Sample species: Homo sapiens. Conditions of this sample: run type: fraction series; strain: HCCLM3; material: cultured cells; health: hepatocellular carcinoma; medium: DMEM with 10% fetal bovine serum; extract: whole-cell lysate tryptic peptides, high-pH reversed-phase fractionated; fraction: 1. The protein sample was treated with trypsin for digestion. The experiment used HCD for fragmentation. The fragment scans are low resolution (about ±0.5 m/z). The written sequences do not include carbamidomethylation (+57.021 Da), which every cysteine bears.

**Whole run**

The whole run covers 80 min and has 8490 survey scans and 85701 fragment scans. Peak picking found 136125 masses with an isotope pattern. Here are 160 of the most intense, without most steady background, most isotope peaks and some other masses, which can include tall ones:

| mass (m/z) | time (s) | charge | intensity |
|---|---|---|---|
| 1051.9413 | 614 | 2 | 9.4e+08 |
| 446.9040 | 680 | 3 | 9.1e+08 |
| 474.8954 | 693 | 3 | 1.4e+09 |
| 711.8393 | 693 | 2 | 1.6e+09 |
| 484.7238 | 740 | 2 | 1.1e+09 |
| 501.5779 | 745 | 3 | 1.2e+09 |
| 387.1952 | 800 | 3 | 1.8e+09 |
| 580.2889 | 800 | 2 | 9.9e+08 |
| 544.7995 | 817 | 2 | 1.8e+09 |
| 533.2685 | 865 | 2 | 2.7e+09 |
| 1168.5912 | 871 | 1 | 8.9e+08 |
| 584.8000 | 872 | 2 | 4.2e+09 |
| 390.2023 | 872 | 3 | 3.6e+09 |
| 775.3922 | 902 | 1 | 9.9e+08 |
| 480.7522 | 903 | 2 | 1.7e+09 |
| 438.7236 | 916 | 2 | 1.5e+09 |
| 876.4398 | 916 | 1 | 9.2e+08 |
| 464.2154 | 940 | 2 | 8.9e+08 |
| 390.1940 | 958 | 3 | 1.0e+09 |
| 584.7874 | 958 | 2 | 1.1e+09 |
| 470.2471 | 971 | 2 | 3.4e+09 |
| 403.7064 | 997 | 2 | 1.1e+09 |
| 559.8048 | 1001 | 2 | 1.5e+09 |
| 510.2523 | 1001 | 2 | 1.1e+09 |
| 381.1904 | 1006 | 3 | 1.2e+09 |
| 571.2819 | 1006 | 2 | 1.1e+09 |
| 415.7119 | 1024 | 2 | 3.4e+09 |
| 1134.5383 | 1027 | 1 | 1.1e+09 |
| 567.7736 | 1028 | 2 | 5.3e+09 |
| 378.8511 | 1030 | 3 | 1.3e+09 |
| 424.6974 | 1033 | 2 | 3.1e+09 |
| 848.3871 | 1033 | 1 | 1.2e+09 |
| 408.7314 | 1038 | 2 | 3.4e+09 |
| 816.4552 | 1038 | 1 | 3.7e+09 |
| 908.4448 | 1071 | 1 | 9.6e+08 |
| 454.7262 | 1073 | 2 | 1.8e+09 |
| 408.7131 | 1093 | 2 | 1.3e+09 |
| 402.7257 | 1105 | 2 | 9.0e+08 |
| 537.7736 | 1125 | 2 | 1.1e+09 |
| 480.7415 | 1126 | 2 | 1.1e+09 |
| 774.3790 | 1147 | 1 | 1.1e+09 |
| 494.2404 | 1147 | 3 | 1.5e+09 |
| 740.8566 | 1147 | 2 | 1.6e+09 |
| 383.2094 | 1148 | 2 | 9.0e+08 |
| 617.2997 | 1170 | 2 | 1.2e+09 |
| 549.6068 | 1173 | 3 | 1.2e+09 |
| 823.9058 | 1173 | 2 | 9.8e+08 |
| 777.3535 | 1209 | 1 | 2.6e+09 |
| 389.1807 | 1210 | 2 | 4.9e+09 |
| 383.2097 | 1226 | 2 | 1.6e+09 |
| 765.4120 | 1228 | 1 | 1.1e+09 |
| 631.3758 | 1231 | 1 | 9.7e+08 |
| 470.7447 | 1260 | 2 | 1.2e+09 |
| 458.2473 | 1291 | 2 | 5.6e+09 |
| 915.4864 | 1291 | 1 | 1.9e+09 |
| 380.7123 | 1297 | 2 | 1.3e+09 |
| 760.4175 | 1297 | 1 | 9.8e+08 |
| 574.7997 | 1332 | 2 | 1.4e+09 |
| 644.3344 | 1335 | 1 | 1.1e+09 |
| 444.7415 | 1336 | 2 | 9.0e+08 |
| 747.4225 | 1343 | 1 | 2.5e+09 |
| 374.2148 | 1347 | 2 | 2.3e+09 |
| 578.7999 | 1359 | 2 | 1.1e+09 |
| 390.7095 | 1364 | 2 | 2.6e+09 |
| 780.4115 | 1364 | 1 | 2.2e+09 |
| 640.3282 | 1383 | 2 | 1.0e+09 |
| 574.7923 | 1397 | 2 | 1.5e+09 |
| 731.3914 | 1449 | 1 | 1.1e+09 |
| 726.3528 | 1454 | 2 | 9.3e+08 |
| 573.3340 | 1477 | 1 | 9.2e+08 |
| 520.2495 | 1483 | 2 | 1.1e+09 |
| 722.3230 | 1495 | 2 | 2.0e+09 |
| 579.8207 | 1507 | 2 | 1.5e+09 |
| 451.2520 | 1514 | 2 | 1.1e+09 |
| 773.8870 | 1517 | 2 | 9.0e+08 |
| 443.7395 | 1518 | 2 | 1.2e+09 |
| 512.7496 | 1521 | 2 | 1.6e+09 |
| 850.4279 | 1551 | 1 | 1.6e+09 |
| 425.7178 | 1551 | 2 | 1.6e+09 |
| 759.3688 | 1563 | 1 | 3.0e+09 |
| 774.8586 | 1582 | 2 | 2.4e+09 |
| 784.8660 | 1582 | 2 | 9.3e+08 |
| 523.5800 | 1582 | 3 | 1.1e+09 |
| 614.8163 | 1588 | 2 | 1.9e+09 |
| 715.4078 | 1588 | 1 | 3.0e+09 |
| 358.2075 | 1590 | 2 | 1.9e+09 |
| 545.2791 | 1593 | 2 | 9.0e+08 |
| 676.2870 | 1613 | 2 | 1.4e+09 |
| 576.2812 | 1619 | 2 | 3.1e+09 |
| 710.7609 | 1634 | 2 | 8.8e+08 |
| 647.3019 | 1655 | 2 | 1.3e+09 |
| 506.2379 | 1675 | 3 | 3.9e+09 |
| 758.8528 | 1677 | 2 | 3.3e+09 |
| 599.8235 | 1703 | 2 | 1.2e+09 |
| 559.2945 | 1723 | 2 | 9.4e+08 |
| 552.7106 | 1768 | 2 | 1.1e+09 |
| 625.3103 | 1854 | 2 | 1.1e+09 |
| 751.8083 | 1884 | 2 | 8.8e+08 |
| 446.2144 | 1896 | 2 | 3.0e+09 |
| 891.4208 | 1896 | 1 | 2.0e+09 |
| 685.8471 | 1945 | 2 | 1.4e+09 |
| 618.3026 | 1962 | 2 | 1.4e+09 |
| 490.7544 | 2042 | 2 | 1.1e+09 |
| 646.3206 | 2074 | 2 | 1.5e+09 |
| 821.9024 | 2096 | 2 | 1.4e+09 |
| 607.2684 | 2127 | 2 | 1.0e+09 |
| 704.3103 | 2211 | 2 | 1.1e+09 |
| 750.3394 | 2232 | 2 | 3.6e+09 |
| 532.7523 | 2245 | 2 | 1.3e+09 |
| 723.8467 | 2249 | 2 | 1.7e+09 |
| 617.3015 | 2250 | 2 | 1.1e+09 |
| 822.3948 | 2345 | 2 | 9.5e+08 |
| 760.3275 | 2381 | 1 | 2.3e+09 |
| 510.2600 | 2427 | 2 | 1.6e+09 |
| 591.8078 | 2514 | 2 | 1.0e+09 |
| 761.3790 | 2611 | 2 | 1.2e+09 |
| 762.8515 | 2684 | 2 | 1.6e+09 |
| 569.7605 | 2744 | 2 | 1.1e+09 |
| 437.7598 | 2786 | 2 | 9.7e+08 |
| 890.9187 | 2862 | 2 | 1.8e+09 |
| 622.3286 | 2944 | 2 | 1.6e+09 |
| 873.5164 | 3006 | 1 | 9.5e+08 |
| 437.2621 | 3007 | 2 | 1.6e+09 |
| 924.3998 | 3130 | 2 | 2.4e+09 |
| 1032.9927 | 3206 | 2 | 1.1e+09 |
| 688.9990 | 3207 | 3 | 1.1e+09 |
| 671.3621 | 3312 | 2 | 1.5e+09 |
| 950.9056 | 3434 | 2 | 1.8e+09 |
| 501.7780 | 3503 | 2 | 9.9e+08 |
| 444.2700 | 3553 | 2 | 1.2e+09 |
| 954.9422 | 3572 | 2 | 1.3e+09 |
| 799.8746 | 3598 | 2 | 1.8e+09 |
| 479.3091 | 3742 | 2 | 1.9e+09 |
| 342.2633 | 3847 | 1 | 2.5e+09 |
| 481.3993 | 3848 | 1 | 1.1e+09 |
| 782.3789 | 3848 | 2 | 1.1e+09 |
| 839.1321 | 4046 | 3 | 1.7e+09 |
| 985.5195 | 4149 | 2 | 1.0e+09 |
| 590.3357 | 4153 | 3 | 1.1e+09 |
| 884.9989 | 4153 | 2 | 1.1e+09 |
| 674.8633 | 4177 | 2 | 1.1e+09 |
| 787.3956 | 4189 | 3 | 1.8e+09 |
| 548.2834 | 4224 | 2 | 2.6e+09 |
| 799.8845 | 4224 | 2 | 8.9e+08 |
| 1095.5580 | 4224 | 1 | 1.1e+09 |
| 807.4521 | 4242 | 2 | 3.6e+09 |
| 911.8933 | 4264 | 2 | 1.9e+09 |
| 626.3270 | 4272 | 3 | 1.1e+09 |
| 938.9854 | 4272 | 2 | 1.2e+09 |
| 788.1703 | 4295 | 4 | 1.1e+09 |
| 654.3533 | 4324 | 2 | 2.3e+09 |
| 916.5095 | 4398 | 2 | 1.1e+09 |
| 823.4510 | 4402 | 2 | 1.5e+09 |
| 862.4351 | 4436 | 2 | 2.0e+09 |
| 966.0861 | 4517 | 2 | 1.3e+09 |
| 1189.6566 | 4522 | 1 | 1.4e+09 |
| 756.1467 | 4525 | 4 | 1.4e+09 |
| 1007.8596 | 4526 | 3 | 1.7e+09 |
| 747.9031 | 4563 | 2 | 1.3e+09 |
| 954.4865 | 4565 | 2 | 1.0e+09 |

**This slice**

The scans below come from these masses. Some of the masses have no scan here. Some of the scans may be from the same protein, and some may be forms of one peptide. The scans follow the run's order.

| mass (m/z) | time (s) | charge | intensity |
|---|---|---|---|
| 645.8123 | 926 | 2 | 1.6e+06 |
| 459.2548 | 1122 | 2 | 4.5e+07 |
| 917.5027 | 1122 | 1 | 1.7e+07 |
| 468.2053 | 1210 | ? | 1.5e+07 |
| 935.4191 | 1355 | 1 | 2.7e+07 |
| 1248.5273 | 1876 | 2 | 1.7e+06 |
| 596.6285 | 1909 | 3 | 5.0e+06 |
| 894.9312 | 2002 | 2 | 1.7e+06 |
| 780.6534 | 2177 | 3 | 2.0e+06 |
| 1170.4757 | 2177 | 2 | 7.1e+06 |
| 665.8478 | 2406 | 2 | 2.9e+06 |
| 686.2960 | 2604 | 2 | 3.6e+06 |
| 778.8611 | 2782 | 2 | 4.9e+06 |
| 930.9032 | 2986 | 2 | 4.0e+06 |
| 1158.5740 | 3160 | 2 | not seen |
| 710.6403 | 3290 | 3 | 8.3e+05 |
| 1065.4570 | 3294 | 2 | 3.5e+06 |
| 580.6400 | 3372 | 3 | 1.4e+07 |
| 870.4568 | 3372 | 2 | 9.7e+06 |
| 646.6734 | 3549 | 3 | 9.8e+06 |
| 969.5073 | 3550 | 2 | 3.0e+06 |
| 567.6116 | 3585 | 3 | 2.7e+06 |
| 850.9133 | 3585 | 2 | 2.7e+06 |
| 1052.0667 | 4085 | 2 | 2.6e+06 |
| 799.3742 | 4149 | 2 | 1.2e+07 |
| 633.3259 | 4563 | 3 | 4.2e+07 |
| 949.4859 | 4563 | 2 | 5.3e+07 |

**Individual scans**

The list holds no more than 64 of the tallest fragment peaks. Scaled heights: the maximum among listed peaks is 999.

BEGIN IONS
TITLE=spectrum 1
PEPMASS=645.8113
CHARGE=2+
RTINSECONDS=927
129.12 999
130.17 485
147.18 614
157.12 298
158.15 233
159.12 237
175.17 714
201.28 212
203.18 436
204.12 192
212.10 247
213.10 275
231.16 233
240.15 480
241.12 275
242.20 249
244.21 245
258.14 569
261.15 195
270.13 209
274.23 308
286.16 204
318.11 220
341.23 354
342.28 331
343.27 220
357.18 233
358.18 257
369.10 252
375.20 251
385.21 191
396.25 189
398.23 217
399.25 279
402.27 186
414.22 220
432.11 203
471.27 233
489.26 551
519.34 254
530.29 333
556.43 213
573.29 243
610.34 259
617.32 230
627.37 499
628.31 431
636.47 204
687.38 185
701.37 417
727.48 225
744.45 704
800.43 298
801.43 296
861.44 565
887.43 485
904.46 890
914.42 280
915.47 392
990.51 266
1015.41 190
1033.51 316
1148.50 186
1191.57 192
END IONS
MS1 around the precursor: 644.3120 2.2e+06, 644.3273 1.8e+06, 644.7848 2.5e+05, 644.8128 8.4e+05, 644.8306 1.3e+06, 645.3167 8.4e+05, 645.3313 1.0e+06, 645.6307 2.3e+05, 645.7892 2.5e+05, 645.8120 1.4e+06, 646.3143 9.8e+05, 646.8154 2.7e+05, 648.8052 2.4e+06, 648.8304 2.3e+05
First choice: unassigned

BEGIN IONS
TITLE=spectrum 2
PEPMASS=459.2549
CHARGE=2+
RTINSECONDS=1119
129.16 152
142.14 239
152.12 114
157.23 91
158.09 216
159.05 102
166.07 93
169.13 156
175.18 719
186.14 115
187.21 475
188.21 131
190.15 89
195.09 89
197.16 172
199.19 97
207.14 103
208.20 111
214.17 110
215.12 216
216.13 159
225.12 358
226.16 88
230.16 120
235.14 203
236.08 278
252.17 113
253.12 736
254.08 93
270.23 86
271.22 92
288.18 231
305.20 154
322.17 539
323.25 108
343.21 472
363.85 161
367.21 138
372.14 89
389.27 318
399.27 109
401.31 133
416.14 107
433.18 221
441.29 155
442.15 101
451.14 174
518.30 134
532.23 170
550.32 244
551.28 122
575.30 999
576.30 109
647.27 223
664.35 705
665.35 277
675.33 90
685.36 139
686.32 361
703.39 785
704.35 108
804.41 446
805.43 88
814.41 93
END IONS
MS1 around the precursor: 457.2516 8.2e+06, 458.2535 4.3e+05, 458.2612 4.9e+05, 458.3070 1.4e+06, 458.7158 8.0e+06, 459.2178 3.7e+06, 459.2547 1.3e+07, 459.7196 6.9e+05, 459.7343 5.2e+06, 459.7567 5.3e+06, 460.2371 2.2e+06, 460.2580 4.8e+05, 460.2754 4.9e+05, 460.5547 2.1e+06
First choice: LTQGETLR - 0.99
Assigned peaks:
575.30 → y5
703.39 → y6
175.18 → y1
187.21 → a2
343.21 → b3
804.41 → y7
389.27 → y3
288.18 → y2
215.12 → b2
158.09 → y1-NH3
197.16 → b2-H2O
685.36 → y6-H2O
518.30 → y4
576.30 → y5 iso1
704.35 → y6 iso1
271.22 → y2-NH3
805.43 → y7 iso1
270.23 → y2-H2O

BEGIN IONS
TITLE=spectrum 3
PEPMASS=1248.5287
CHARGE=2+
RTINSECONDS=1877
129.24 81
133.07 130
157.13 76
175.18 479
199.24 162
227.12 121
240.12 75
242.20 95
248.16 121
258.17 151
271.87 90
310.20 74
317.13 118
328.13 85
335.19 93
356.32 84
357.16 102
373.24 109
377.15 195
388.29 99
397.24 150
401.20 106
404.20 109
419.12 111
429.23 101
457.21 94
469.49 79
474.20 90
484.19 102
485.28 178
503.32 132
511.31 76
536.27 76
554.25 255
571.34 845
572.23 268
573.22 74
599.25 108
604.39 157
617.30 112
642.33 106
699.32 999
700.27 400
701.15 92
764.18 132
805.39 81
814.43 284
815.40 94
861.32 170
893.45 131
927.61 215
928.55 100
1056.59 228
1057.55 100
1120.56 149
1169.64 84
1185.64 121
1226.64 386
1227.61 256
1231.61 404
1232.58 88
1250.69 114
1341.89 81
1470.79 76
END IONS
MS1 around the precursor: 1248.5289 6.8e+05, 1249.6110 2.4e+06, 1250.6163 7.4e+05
First choice: CSSSSGGGSSGDEDGLELDGAPGGGKR - 0.99
Assigned peaks:
699.32 → y8
571.34 → y6
175.18 → y1
700.27 → y8 iso1
1226.64 → y13
814.43 → y9
572.23 → y6 iso1
1227.61 → y13 iso1
554.25 → y6-NH3
1056.59 → y11
927.61 → y10
893.45 → b11-H2O
133.07 → a1
248.16 → b2
317.13 → b3-H2O
404.20 → b4-H2O
642.33 → y7
928.55 → y10 iso1
1057.55 → y11 iso1
457.21 → y5-NH3
815.40 → y9 iso1
335.19 → b3
474.20 → y5
1169.64 → y12
1470.79 → y15
157.13 → y1-H2O

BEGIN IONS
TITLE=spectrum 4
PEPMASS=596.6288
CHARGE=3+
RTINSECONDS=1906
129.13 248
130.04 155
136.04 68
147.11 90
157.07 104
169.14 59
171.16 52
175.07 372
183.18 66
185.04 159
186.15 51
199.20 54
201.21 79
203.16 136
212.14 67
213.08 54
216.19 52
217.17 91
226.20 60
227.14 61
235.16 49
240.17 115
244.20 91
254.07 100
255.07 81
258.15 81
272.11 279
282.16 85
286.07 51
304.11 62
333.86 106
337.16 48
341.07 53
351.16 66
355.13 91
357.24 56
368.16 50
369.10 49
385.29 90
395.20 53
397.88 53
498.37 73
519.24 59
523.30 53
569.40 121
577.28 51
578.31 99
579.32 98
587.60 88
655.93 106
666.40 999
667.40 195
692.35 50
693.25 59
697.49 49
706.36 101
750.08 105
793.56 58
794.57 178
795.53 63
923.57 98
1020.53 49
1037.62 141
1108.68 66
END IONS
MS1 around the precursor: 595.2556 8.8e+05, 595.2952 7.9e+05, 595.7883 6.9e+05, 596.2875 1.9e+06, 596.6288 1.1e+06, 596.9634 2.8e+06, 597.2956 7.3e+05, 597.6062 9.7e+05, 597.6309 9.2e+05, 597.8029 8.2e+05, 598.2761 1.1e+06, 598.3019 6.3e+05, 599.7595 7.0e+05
First choice: DSSSTDSANEKPALIPR - 0.99
Assigned peaks:
666.40 → y6
175.07 → y1 or a2
272.11 → y2 or b3-H2O
667.40 → y6 iso1
794.57 → y7
185.04 → b2-H2O
1037.62 → y9
203.16 → b2
569.40 → y5
333.86 → y6²⁺
655.93 → y12²⁺
750.08 → y14²⁺ or b15-H2O²⁺
157.07 → y1-H2O
706.36 → y13²⁺
254.07 → y2-H2O
923.57 → y8
385.29 → y3
498.37 → y4
1108.68 → y10
795.53 → y7 iso1
519.24 → y9²⁺
793.56 → y15²⁺
397.88 → y7²⁺
697.49 → y13-H2O²⁺

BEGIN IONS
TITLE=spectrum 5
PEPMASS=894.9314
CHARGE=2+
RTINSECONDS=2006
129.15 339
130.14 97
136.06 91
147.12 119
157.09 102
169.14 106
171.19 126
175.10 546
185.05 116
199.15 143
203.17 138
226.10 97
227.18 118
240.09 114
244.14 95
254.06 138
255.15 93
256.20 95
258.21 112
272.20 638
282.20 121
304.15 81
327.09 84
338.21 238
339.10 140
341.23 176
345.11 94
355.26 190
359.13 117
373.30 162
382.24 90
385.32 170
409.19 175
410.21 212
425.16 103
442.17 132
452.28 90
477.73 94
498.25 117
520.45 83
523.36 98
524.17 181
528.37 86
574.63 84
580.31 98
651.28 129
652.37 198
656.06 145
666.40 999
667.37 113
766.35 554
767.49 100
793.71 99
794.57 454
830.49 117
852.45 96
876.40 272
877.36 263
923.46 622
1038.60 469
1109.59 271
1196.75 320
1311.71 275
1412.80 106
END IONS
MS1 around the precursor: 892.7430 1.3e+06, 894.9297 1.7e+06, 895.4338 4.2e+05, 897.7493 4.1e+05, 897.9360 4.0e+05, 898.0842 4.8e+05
Relative to scan 4, the neutral mass is about 0.98 Da heavier. The peaks in common include scan 4's b2, y3, y4, y6, y7 and y8.
First choice: DSSSTDSAN[+0.9840]EKPALIPR - 0.98
Assigned peaks:
666.40 → y6
272.20 → y2
923.46 → y8
175.10 → y1 or a2
1038.60 → y9
794.57 → y7
1196.75 → y11
1311.71 → y12
1109.59 → y10
385.32 → y3
203.17 → b2
498.25 → y4
359.13 → b4-H2O
185.05 → b2-H2O
667.37 → y6 iso1
1412.80 → y13
157.09 → y1-H2O

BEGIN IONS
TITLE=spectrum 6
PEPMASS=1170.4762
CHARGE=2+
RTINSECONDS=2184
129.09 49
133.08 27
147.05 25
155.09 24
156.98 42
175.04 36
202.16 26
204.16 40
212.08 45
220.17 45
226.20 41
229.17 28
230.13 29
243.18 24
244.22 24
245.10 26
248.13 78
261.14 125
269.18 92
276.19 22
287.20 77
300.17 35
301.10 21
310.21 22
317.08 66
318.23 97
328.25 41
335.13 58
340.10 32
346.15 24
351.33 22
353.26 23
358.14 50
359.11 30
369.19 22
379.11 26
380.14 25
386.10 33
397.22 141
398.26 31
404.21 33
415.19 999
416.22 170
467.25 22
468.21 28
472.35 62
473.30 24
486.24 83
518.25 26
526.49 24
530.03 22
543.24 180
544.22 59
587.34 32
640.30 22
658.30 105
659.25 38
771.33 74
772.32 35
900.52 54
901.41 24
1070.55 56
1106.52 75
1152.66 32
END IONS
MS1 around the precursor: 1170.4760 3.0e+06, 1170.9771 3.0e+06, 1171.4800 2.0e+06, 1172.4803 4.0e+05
Against scan 3, the neutral mass is about 156.11 Da lighter. Recurring here: scan 3's b2 and b3. Shifted by that mass: that scan's y5 to 318.23 (y4 here), y6 to 415.19 (y5 here), y7 to 486.24 (y6 here), y8 to 543.24 (y7 here), y9 to 658.30 (y8 here).
First choice: CSSSSGGGSSGDEDGLELDGAPGGGK - 0.99
Assigned peaks:
415.19 → y5
543.24 → y7
416.22 → y5 iso1
397.22 → y5-H2O
261.14 → y3
658.30 → y8
318.23 → y4
486.24 → y6
248.13 → b2
771.33 → y9
317.08 → b3-H2O
544.22 → y7 iso1
335.13 → b3
1070.55 → y12
900.52 → y10
129.09 → y1-H2O
204.16 → y2
659.25 → y8 iso1
772.32 → y9 iso1
300.17 → y4-H2O
404.21 → b4-H2O
230.13 → b2-H2O
468.21 → y6-H2O
133.08 → a1
147.05 → y1
901.41 → y10 iso1
243.18 → y3-H2O
640.30 → y8-H2O

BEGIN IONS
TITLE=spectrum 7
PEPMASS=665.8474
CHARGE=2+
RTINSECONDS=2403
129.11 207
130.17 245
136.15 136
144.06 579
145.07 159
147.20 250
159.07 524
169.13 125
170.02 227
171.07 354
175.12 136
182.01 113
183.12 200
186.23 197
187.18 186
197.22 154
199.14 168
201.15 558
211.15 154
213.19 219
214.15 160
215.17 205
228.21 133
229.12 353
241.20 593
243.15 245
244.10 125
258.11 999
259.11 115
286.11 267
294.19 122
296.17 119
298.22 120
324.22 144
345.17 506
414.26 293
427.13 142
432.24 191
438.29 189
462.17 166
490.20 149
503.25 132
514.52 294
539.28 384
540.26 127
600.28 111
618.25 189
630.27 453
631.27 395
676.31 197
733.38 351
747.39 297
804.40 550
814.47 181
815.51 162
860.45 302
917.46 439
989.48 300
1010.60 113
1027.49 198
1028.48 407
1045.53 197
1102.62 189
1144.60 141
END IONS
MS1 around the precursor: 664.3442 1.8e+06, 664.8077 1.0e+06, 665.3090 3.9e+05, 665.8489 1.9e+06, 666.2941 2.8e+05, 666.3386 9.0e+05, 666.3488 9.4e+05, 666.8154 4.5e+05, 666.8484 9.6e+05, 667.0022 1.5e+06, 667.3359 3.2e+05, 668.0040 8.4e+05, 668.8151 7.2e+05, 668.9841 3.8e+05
First choice: WVQLAGHTGSFK - 0.99
Assigned peaks:
258.11 → a2
804.40 → y8
917.46 → y9
539.28 → y5
733.38 → y7
414.26 → b3
286.11 → b2
147.20 → y1
129.11 → y1-H2O
1027.49 → y10-H2O
676.31 → y6
1045.53 → y10
438.29 → y4
1144.60 → y11
540.26 → y5 iso1
294.19 → y2

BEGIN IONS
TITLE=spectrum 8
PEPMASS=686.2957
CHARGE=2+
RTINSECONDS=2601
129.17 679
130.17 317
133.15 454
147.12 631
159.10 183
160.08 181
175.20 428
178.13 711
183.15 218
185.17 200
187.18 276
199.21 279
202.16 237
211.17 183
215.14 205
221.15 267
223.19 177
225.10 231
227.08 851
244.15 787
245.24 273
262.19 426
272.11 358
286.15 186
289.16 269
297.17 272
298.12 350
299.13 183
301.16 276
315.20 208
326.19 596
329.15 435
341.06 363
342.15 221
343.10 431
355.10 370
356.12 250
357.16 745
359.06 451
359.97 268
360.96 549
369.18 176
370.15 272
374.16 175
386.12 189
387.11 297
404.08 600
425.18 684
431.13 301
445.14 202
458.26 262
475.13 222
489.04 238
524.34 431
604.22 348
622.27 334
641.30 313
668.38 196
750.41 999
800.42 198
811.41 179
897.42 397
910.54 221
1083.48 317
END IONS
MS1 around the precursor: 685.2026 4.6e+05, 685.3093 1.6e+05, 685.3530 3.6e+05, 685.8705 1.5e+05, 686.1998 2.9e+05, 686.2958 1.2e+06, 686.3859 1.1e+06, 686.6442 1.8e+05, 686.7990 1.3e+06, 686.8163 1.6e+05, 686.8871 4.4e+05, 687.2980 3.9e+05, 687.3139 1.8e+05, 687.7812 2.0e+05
First choice: CQDAFPEVYDK - 0.99
Assigned peaks:
750.41 → y6
425.18 → y3
129.17 → y1-H2O
147.12 → y1
404.08 → b3
133.15 → a1
524.34 → y4
262.19 → y2
897.42 → y7
272.11 → b2-NH3
604.22 → b5-H2O
622.27 → b5
1083.48 → y9
387.11 → b3-NH3
289.16 → b2
458.26 → b4-NH3
475.13 → b4
386.12 → b3-H2O

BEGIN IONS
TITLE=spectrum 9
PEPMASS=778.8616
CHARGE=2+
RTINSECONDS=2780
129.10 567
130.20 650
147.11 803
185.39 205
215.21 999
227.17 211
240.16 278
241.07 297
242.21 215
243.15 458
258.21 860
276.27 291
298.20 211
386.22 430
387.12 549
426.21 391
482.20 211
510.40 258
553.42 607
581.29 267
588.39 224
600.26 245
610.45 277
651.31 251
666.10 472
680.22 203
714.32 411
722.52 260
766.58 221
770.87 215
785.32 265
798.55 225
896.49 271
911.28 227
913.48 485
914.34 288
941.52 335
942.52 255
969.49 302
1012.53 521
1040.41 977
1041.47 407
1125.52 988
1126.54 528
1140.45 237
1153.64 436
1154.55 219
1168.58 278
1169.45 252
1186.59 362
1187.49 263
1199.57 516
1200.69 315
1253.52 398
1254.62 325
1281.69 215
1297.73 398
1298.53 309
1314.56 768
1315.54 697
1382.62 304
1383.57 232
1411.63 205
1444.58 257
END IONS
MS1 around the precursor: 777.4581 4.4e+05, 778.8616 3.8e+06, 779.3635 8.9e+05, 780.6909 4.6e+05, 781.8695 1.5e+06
First choice: IEDGNDFGVAIQEK plus a sodium ion in place of a proton (+21.982 Da), site not determined - 0.90
Assigned peaks:
215.21 → a2
1040.41 → b10
147.11 → y1
1314.56 → y12
1315.54 → y12 iso1
129.10 → y1-H2O
1199.57 → y11
666.10 → b6
243.15 → b2
1153.64 → b11
1041.47 → b10 iso1
1200.69 → y11 iso1
969.49 → b9
276.27 → y2
785.32 → a7
722.52 → y13²⁺
600.26 → y11²⁺
588.39 → y5
1154.55 → b11 iso1
1281.69 → b12

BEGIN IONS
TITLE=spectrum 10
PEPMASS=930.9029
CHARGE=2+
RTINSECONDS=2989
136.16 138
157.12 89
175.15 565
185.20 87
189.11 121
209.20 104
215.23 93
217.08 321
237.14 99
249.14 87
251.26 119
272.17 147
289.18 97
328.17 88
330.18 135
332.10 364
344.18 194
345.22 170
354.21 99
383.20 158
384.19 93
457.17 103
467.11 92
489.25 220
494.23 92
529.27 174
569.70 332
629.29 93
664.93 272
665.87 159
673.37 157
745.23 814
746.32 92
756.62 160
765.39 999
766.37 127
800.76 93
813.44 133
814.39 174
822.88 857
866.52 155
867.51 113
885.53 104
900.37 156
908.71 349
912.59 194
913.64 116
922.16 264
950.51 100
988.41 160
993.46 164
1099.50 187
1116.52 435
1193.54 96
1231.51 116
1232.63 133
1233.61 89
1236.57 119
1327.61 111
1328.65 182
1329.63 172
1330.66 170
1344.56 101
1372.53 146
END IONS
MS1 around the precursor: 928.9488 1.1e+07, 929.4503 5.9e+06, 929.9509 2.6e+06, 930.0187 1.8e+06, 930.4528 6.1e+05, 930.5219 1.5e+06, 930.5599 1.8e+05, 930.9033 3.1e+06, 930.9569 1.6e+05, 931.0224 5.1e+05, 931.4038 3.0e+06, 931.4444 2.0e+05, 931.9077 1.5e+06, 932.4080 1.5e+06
First choice: TDDYLDQPCLETVNR and a sodium ion in place of a proton (+21.982 Da), position not fixed by the fragments - 0.90
Assigned peaks:
822.88 → y13²⁺
745.23 → b6
175.15 → y1
1116.52 → y9
217.08 → b2
922.16 → parent-H2O²⁺
489.25 → y4
1099.50 → y9-NH3
988.41 → y8
1372.53 → b11
136.16 → immonium Y
189.11 → a2
1231.51 → y10
1327.61 → y11-NH3
1344.56 → y11
354.21 → b3
289.18 → y2
746.32 → b6 iso1
157.12 → y1-H2O

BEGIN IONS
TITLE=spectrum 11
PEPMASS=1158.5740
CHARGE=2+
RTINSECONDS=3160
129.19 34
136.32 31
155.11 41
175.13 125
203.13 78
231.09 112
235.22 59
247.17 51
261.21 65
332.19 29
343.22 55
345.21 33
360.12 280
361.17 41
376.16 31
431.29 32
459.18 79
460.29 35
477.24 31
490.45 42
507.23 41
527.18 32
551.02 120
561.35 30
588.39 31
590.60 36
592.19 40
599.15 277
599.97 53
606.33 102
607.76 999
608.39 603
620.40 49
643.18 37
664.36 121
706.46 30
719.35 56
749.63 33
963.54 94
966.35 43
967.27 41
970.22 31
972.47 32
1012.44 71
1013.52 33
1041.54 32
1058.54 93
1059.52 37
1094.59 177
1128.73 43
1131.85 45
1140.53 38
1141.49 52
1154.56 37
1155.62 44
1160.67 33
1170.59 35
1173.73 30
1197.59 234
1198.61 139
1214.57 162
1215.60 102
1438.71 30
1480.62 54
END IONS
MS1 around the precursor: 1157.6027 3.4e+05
First choice: VMEVFLVPADPHCRPTQYR as its M+1 isotope - 0.99
Assigned peaks:
607.76 → y9²⁺
360.12 → b3
1197.59 → y9-NH3
1214.57 → y9
1198.61 → b11
175.13 → y1
664.36 → y5
231.09 → b2
1215.60 → y9 iso1
606.33 → b5
963.54 → y7-NH3
459.18 → b4
203.13 → a2
719.35 → b6
1480.62 → y12-NH3
361.17 → b3 iso1
1170.59 → a11
431.29 → a4
588.39 → b5-H2O
332.19 → a3

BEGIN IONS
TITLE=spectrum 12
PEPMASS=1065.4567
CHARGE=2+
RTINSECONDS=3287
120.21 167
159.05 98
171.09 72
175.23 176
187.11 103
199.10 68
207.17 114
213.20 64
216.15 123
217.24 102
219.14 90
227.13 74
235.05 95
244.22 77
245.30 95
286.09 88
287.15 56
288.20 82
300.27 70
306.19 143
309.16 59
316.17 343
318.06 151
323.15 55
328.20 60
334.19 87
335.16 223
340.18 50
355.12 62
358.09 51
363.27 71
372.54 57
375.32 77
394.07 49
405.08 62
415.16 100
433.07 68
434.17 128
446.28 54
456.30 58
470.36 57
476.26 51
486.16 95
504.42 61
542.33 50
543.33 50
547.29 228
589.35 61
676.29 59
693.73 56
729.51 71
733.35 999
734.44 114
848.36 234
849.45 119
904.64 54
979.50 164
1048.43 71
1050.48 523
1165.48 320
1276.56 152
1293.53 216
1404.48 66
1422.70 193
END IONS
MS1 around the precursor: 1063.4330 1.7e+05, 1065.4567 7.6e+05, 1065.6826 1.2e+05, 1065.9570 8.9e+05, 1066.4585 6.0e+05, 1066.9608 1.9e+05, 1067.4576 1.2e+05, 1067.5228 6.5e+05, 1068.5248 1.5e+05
First choice: VSFASTDEQDAMDGELVCR - 0.99
Assigned peaks:
733.35 → y6
1050.48 → y9
316.17 → b3-H2O
1165.48 → y10
848.36 → y7
547.29 → y4
335.16 → y2
1293.53 → y11
1422.70 → y12
175.23 → y1
120.21 → immonium F
979.50 → y8
1276.56 → y11-NH3
318.06 → y2-NH3
306.19 → a3
434.17 → y3
849.45 → y7 iso1
734.44 → y6 iso1
187.11 → b2
159.05 → a2
334.19 → b3
405.08 → b4
676.29 → y5

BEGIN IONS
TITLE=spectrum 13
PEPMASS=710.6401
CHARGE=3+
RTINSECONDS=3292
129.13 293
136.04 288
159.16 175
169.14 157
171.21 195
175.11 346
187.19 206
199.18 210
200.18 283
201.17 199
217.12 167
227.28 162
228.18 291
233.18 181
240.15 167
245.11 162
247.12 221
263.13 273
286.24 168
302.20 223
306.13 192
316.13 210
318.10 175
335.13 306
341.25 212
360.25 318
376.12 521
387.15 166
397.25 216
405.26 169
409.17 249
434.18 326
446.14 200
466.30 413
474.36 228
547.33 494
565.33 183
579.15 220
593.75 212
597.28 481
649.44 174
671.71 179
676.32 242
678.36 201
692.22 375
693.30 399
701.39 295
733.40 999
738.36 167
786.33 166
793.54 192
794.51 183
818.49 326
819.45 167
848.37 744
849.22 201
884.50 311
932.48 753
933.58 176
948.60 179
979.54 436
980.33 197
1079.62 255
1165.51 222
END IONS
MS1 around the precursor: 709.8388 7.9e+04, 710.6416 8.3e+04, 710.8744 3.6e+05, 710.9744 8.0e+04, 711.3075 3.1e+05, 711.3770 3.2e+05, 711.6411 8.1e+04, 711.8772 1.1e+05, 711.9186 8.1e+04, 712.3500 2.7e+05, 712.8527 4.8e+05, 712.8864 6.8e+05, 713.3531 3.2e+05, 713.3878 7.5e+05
The same neutral mass as scan 12, in a different charge state and at about the same time. Recurring here: that scan's y2, y3, y4, y5, y6, y7, y8 and y10.
First choice: VSFASTDEQDAMDGELVCR - 0.99
Assigned peaks:
733.40 → y6
848.37 → y7
547.33 → y4
979.54 → y8
175.11 → y1
434.18 → y3
335.13 → y2
676.32 → y5
1165.51 → y10
316.13 → b3-H2O
187.19 → b2
849.22 → y7 iso1
306.13 → a3
565.33 → a6
318.10 → y2-NH3
405.26 → b4
387.15 → b4-H2O
169.14 → b2-H2O

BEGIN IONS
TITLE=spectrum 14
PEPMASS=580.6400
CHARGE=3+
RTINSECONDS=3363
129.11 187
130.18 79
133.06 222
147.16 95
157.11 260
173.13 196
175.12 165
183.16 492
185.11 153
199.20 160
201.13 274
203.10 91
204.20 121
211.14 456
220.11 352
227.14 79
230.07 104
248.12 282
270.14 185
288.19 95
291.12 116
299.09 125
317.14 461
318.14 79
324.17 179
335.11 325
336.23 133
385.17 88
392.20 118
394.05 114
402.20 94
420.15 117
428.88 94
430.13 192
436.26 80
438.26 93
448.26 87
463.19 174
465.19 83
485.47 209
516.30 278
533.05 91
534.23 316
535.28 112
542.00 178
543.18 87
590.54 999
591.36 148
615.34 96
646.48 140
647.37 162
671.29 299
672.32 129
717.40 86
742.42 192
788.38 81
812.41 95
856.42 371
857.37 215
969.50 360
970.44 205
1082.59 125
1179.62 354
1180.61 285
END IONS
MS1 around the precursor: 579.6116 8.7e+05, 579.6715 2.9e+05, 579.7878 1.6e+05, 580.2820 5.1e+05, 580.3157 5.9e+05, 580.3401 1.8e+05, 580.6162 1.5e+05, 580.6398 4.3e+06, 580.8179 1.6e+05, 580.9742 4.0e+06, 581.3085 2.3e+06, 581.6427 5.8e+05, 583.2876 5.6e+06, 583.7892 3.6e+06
First choice: CSSLLPLLNAHAATSGK - 0.99
Assigned peaks:
590.54 → y12²⁺
317.14 → b3-H2O
856.42 → y9
969.50 → y10
1179.62 → y12
220.11 → a2
335.11 → b3
534.23 → y6
671.29 → y7
1180.61 → y12 iso1
248.12 → b2
516.30 → y6-H2O
133.06 → a1
857.37 → y9 iso1
485.47 → y10²⁺
970.44 → y10 iso1
430.13 → b4-H2O
742.42 → y8
129.11 → y1-H2O
324.17 → y10³⁺
542.00 → y11²⁺
463.19 → y5
647.37 → y13²⁺
672.32 → y7 iso1
1082.59 → y11
204.20 → y2
392.20 → y4
291.12 → y3
394.05 → y12³⁺
230.07 → b2-H2O
147.16 → y1
428.88 → y9²⁺
448.26 → b4
788.38 → b16-H2O²⁺

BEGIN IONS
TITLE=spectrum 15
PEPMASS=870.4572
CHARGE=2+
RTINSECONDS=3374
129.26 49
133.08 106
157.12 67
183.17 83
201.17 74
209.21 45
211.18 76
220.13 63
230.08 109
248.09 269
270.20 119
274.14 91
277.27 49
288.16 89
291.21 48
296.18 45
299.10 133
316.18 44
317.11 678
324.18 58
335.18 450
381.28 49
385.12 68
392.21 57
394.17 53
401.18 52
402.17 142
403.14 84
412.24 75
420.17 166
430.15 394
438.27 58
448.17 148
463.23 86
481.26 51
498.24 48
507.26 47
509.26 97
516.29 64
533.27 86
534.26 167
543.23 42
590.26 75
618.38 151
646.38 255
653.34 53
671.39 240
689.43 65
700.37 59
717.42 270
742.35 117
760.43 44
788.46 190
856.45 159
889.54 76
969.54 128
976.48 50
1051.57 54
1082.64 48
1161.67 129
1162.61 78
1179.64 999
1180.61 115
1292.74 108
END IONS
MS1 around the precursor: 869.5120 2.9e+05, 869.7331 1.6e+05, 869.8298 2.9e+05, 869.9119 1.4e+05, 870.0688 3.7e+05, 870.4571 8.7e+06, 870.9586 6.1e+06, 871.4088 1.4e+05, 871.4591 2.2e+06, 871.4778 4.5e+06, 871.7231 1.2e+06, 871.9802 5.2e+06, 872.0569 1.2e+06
Same neutral mass as scan 14, at another charge and at about the same time. Recurring here: that scan's y6, y7, y8, y9, y10, y11, y12 and y12²⁺.
First choice: CSSLLPLLNAHAATSGK - 0.99
Assigned peaks:
1179.64 → y12
317.11 → b3-H2O
335.18 → b3
430.15 → b4-H2O
248.09 → b2
671.39 → y7
534.26 → y6
420.17 → a4
856.45 → y9
448.17 → b4
1161.67 → y12-H2O
969.54 → y10
742.35 → y8
1180.61 → y12 iso1
230.08 → b2-H2O
1292.74 → y13
133.08 → a1
274.14 → y3-NH3
463.23 → y5
533.27 → a5
590.26 → y12²⁺
516.29 → y6-H2O
220.13 → a2
392.21 → y4
1051.57 → b10-H2O
653.34 → y7-H2O
129.26 → y1-H2O
291.21 → y3
1082.64 → y11
543.23 → b5-H2O

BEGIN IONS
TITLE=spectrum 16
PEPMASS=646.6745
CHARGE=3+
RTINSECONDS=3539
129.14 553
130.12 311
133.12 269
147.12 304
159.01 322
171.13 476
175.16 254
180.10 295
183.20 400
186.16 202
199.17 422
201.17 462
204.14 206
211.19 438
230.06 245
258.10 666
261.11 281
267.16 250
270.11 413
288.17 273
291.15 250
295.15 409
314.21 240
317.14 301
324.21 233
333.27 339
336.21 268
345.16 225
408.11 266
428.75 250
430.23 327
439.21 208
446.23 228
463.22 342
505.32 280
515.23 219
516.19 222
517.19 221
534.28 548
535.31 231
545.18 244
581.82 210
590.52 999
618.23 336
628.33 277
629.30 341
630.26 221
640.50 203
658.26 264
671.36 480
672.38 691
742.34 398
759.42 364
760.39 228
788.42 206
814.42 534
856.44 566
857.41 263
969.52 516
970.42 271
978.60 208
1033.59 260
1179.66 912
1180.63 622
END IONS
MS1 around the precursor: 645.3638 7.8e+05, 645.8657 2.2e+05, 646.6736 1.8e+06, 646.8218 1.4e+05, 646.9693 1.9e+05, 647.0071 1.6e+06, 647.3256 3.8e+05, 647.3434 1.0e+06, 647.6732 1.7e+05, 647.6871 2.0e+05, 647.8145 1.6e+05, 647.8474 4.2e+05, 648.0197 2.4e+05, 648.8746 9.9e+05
Against scan 15, the neutral mass is about 198.10 Da heavier. The peaks in common include scan 15's y3, y5, y6, y7, y8, y12 and y12²⁺. Shifted by that mass: that scan's b2 to 446.23 (b4 here).
First choice: TPCSSLLPLLNAHAATSGK - 0.99
Assigned peaks:
590.52 → y12²⁺
1179.66 → y12
1180.63 → y12 iso1
856.44 → y9 or b8
129.14 → y1-H2O
534.28 → y6
969.52 → y10 or b9
671.36 → y7
171.13 → a2
199.17 → b2
742.34 → y8
759.42 → b7
463.22 → y5
147.12 → y1
180.10 → b3²⁺
628.33 → b6-H2O
336.21 → y7²⁺
291.15 → y3
428.75 → y9²⁺
535.31 → y6 iso1
760.39 → b7 iso1
446.23 → b4
516.19 → y6-H2O or b5-NH3
515.23 → b5-H2O
204.14 → y2
186.16 → y2-H2O

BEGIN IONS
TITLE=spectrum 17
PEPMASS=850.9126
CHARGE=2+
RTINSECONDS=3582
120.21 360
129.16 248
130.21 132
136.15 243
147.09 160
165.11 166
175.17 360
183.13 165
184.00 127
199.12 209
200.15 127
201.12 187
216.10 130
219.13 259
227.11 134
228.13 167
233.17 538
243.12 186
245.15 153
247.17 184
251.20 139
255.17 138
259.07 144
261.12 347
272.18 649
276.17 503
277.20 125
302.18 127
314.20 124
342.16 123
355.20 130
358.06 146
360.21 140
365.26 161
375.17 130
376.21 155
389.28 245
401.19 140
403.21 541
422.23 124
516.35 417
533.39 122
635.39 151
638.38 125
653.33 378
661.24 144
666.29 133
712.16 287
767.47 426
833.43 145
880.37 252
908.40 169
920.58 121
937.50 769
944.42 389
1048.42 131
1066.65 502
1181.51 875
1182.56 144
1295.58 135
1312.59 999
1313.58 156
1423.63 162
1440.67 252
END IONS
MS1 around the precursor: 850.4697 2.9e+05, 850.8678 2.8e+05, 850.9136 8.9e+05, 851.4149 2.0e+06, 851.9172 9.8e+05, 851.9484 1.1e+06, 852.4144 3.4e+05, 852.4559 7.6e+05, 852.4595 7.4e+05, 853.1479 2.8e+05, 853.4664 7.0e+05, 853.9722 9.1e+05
First choice: IFQMDEGLNHIMPR - 0.99
Assigned peaks:
1312.59 → y11
1181.51 → y10
937.50 → y8
272.18 → y2
403.21 → y3
233.17 → a2
1066.65 → y9
767.47 → y6
516.35 → y4
653.33 → y5
120.21 → immonium F
175.17 → y1
261.12 → b2
1440.67 → y12
880.37 → y7
389.28 → b3
243.12 → b2-H2O
1423.63 → y12-NH3
1313.58 → y11 iso1
635.39 → y5-H2O or b5
1182.56 → y10 iso1
255.17 → y2-NH3
1295.58 → y11-NH3
1048.42 → b9

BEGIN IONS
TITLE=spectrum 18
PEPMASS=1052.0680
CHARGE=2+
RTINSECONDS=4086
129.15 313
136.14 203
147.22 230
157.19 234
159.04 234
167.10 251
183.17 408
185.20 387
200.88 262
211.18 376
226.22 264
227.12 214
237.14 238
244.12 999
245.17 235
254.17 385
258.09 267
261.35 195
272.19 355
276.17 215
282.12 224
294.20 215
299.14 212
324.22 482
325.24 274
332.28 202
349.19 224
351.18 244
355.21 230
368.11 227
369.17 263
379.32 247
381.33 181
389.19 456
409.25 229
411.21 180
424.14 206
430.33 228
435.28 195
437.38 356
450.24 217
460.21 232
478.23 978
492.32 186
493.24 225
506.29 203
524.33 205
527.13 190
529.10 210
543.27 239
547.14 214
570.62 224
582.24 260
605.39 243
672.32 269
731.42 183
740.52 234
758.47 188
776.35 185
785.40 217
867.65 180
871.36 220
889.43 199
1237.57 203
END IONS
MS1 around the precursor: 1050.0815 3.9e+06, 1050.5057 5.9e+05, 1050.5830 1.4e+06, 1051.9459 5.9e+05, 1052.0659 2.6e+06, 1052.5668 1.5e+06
First choice: PSSTSSASALYGQPLLLSVPK - 0.99
Assigned peaks:
244.12 → y2 or a3
185.20 → b2
254.17 → b3-H2O
272.19 → b3
129.15 → y1-H2O
226.22 → y2-H2O
167.10 → b2-H2O
543.27 → y5
157.19 → a2
460.21 → b5
147.22 → y1
355.21 → b4-H2O
430.33 → y4
871.36 → b10-H2O
547.14 → b6
529.10 → b6-H2O
136.14 → immonium Y
1237.57 → b13
889.43 → b10
758.47 → b9-H2O
776.35 → b9

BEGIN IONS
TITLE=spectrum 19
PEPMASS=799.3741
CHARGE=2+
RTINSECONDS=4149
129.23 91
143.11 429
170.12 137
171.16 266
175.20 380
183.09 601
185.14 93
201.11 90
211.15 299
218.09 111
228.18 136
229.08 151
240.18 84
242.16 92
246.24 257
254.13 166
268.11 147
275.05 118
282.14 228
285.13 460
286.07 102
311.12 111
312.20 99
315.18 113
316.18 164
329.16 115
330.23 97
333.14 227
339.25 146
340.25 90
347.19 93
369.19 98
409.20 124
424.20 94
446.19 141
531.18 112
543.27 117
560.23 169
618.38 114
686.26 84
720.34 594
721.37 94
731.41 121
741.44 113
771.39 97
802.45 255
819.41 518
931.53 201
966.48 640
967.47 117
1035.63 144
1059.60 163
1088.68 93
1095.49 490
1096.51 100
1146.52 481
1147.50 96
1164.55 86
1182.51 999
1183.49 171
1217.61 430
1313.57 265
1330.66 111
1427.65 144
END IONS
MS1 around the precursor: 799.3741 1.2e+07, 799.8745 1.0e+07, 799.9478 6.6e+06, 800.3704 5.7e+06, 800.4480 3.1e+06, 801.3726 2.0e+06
First choice: GLNMSEFVCNLSAR - 0.99
Assigned peaks:
1182.51 → y10
966.48 → y8
720.34 → y6
819.41 → y7
1095.49 → y9
285.13 → b3
143.11 → a2
175.20 → y1
171.16 → b2
1313.57 → y11
246.24 → y2
333.14 → y3
1183.49 → y10 iso1
560.23 → y5
316.18 → y3-NH3
229.08 → y2-NH3
268.11 → b3-NH3
1427.65 → y12
446.19 → y4
228.18 → y2-H2O
967.47 → y8 iso1
543.27 → y5-NH3
315.18 → y3-H2O
1096.51 → y9 iso1
721.37 → y6 iso1
1164.55 → y10-H2O

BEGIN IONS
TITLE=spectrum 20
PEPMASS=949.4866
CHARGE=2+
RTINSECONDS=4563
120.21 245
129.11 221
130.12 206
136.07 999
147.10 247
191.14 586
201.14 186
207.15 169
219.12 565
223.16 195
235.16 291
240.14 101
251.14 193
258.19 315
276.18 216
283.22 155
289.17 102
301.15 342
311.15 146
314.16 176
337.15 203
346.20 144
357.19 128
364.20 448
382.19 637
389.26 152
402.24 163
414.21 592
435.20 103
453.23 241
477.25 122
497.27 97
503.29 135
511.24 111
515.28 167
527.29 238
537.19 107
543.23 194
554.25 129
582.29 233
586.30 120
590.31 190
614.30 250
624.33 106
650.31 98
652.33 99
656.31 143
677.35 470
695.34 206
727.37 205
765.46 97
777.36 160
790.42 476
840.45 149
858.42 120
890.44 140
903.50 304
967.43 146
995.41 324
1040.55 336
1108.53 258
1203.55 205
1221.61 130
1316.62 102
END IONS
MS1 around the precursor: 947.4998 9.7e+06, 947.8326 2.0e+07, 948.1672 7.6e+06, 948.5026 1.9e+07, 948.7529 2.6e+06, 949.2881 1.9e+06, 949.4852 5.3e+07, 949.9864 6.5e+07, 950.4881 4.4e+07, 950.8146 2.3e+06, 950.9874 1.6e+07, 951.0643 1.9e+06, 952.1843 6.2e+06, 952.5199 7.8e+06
First choice: AFYAELYHIISSNLEK - 0.99
Assigned peaks:
136.07 → immonium Y
382.19 → b3
191.14 → a2
219.12 → b2
790.42 → y7
677.35 → y6
364.20 → b3-H2O
1040.55 → y9
995.41 → b8
258.19 → y2-H2O
903.50 → y8
1108.53 → b9
147.10 → y1
120.21 → immonium F
453.23 → b4
582.29 → b5
129.11 → y1-H2O
276.18 → y2
695.34 → b6
1203.55 → y10 or b10-H2O
590.31 → y5
201.14 → b2-H2O
389.26 → y3
840.45 → b7-H2O or y14²⁺
967.43 → a8
503.29 → y4
1221.61 → b10
554.25 → a5
858.42 → b7
435.20 → b4-H2O
1316.62 → y11

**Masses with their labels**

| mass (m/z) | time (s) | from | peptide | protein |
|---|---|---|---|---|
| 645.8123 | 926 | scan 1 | not assigned | - |
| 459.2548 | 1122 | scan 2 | LTQGETLR | DHCR24 |
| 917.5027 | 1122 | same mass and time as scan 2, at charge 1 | LTQGETLR | DHCR24 |
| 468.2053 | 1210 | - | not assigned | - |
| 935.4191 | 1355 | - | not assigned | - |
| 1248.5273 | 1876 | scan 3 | CSSSSGGGSSGDEDGLELDGAPGGGKR | RCC2 |
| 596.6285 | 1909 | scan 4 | DSSSTDSANEKPALIPR | SPATS2L |
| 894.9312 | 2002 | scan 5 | DSSSTDSAN[+0.9840]EKPALIPR | SPATS2L |
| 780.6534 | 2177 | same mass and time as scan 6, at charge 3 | CSSSSGGGSSGDEDGLELDGAPGGGK | RCC2 |
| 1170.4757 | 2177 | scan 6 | CSSSSGGGSSGDEDGLELDGAPGGGK | RCC2 |
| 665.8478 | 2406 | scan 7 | WVQLAGHTGSFK | ITPKA |
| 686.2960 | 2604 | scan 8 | CQDAFPEVYDK | DHCR24 |
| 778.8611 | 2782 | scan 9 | IEDGNDFGVAIQEK + a sodium ion in place of a proton (+21.982 Da) (site open) | PSME2 |
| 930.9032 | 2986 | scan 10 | TDDYLDQPCLETVNR and a sodium ion in place of a proton (+21.982 Da), position not fixed by the fragments | GDI1 |
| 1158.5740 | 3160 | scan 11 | VMEVFLVPADPHCRPTQYR as its M+1 isotope | USP4 |
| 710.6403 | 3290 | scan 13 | VSFASTDEQDAMDGELVCR | XPO7 |
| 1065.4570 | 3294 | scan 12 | VSFASTDEQDAMDGELVCR | XPO7 |
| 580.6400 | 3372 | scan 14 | CSSLLPLLNAHAATSGK | SPATS2L |
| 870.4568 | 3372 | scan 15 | CSSLLPLLNAHAATSGK | SPATS2L |
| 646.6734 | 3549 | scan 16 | TPCSSLLPLLNAHAATSGK | SPATS2L |
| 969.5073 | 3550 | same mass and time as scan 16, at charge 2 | TPCSSLLPLLNAHAATSGK | SPATS2L |
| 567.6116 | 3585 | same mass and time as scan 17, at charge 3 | IFQMDEGLNHIMPR | USP4 |
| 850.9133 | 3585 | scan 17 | IFQMDEGLNHIMPR | USP4 |
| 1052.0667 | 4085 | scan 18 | PSSTSSASALYGQPLLLSVPK | USP4 |
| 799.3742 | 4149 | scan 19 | GLNMSEFVCNLSAR | USP4 |
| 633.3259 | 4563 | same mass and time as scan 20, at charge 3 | AFYAELYHIISSNLEK | PSME2 |
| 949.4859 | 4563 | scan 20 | AFYAELYHIISSNLEK | PSME2 |

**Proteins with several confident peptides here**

- Scans 2 and 8: 2 peptides of Delta(24)-sterol reductase (DHCR24, Q15392). These scans cover residues 368-375 and 499-509 of its 516 residues.
- Scans 3 and 6: 2 peptides of Protein RCC2 (RCC2, Q9P258). These scans cover residues 42-68 of its 522 residues.
- Scans 4, 5, 14, 15 and 16: 3 peptides of SPATS2-like protein (SPATS2L, Q9NUQ6). These scans cover residues 114-130 and 365-383 of its 558 residues.
- Scans 9 and 20: 2 peptides of Proteasome activator complex subunit 2 (PSME2, Q9UL46). These scans cover residues 132-145 and 211-226 of its 239 residues.
- Scans 11, 17, 18 and 19: 4 peptides of Ubiquitin carboxyl-terminal hydrolase 4 (USP4, Q13107). These scans cover residues 488-506, 546-559, 591-611 and 848-861 of its 963 residues.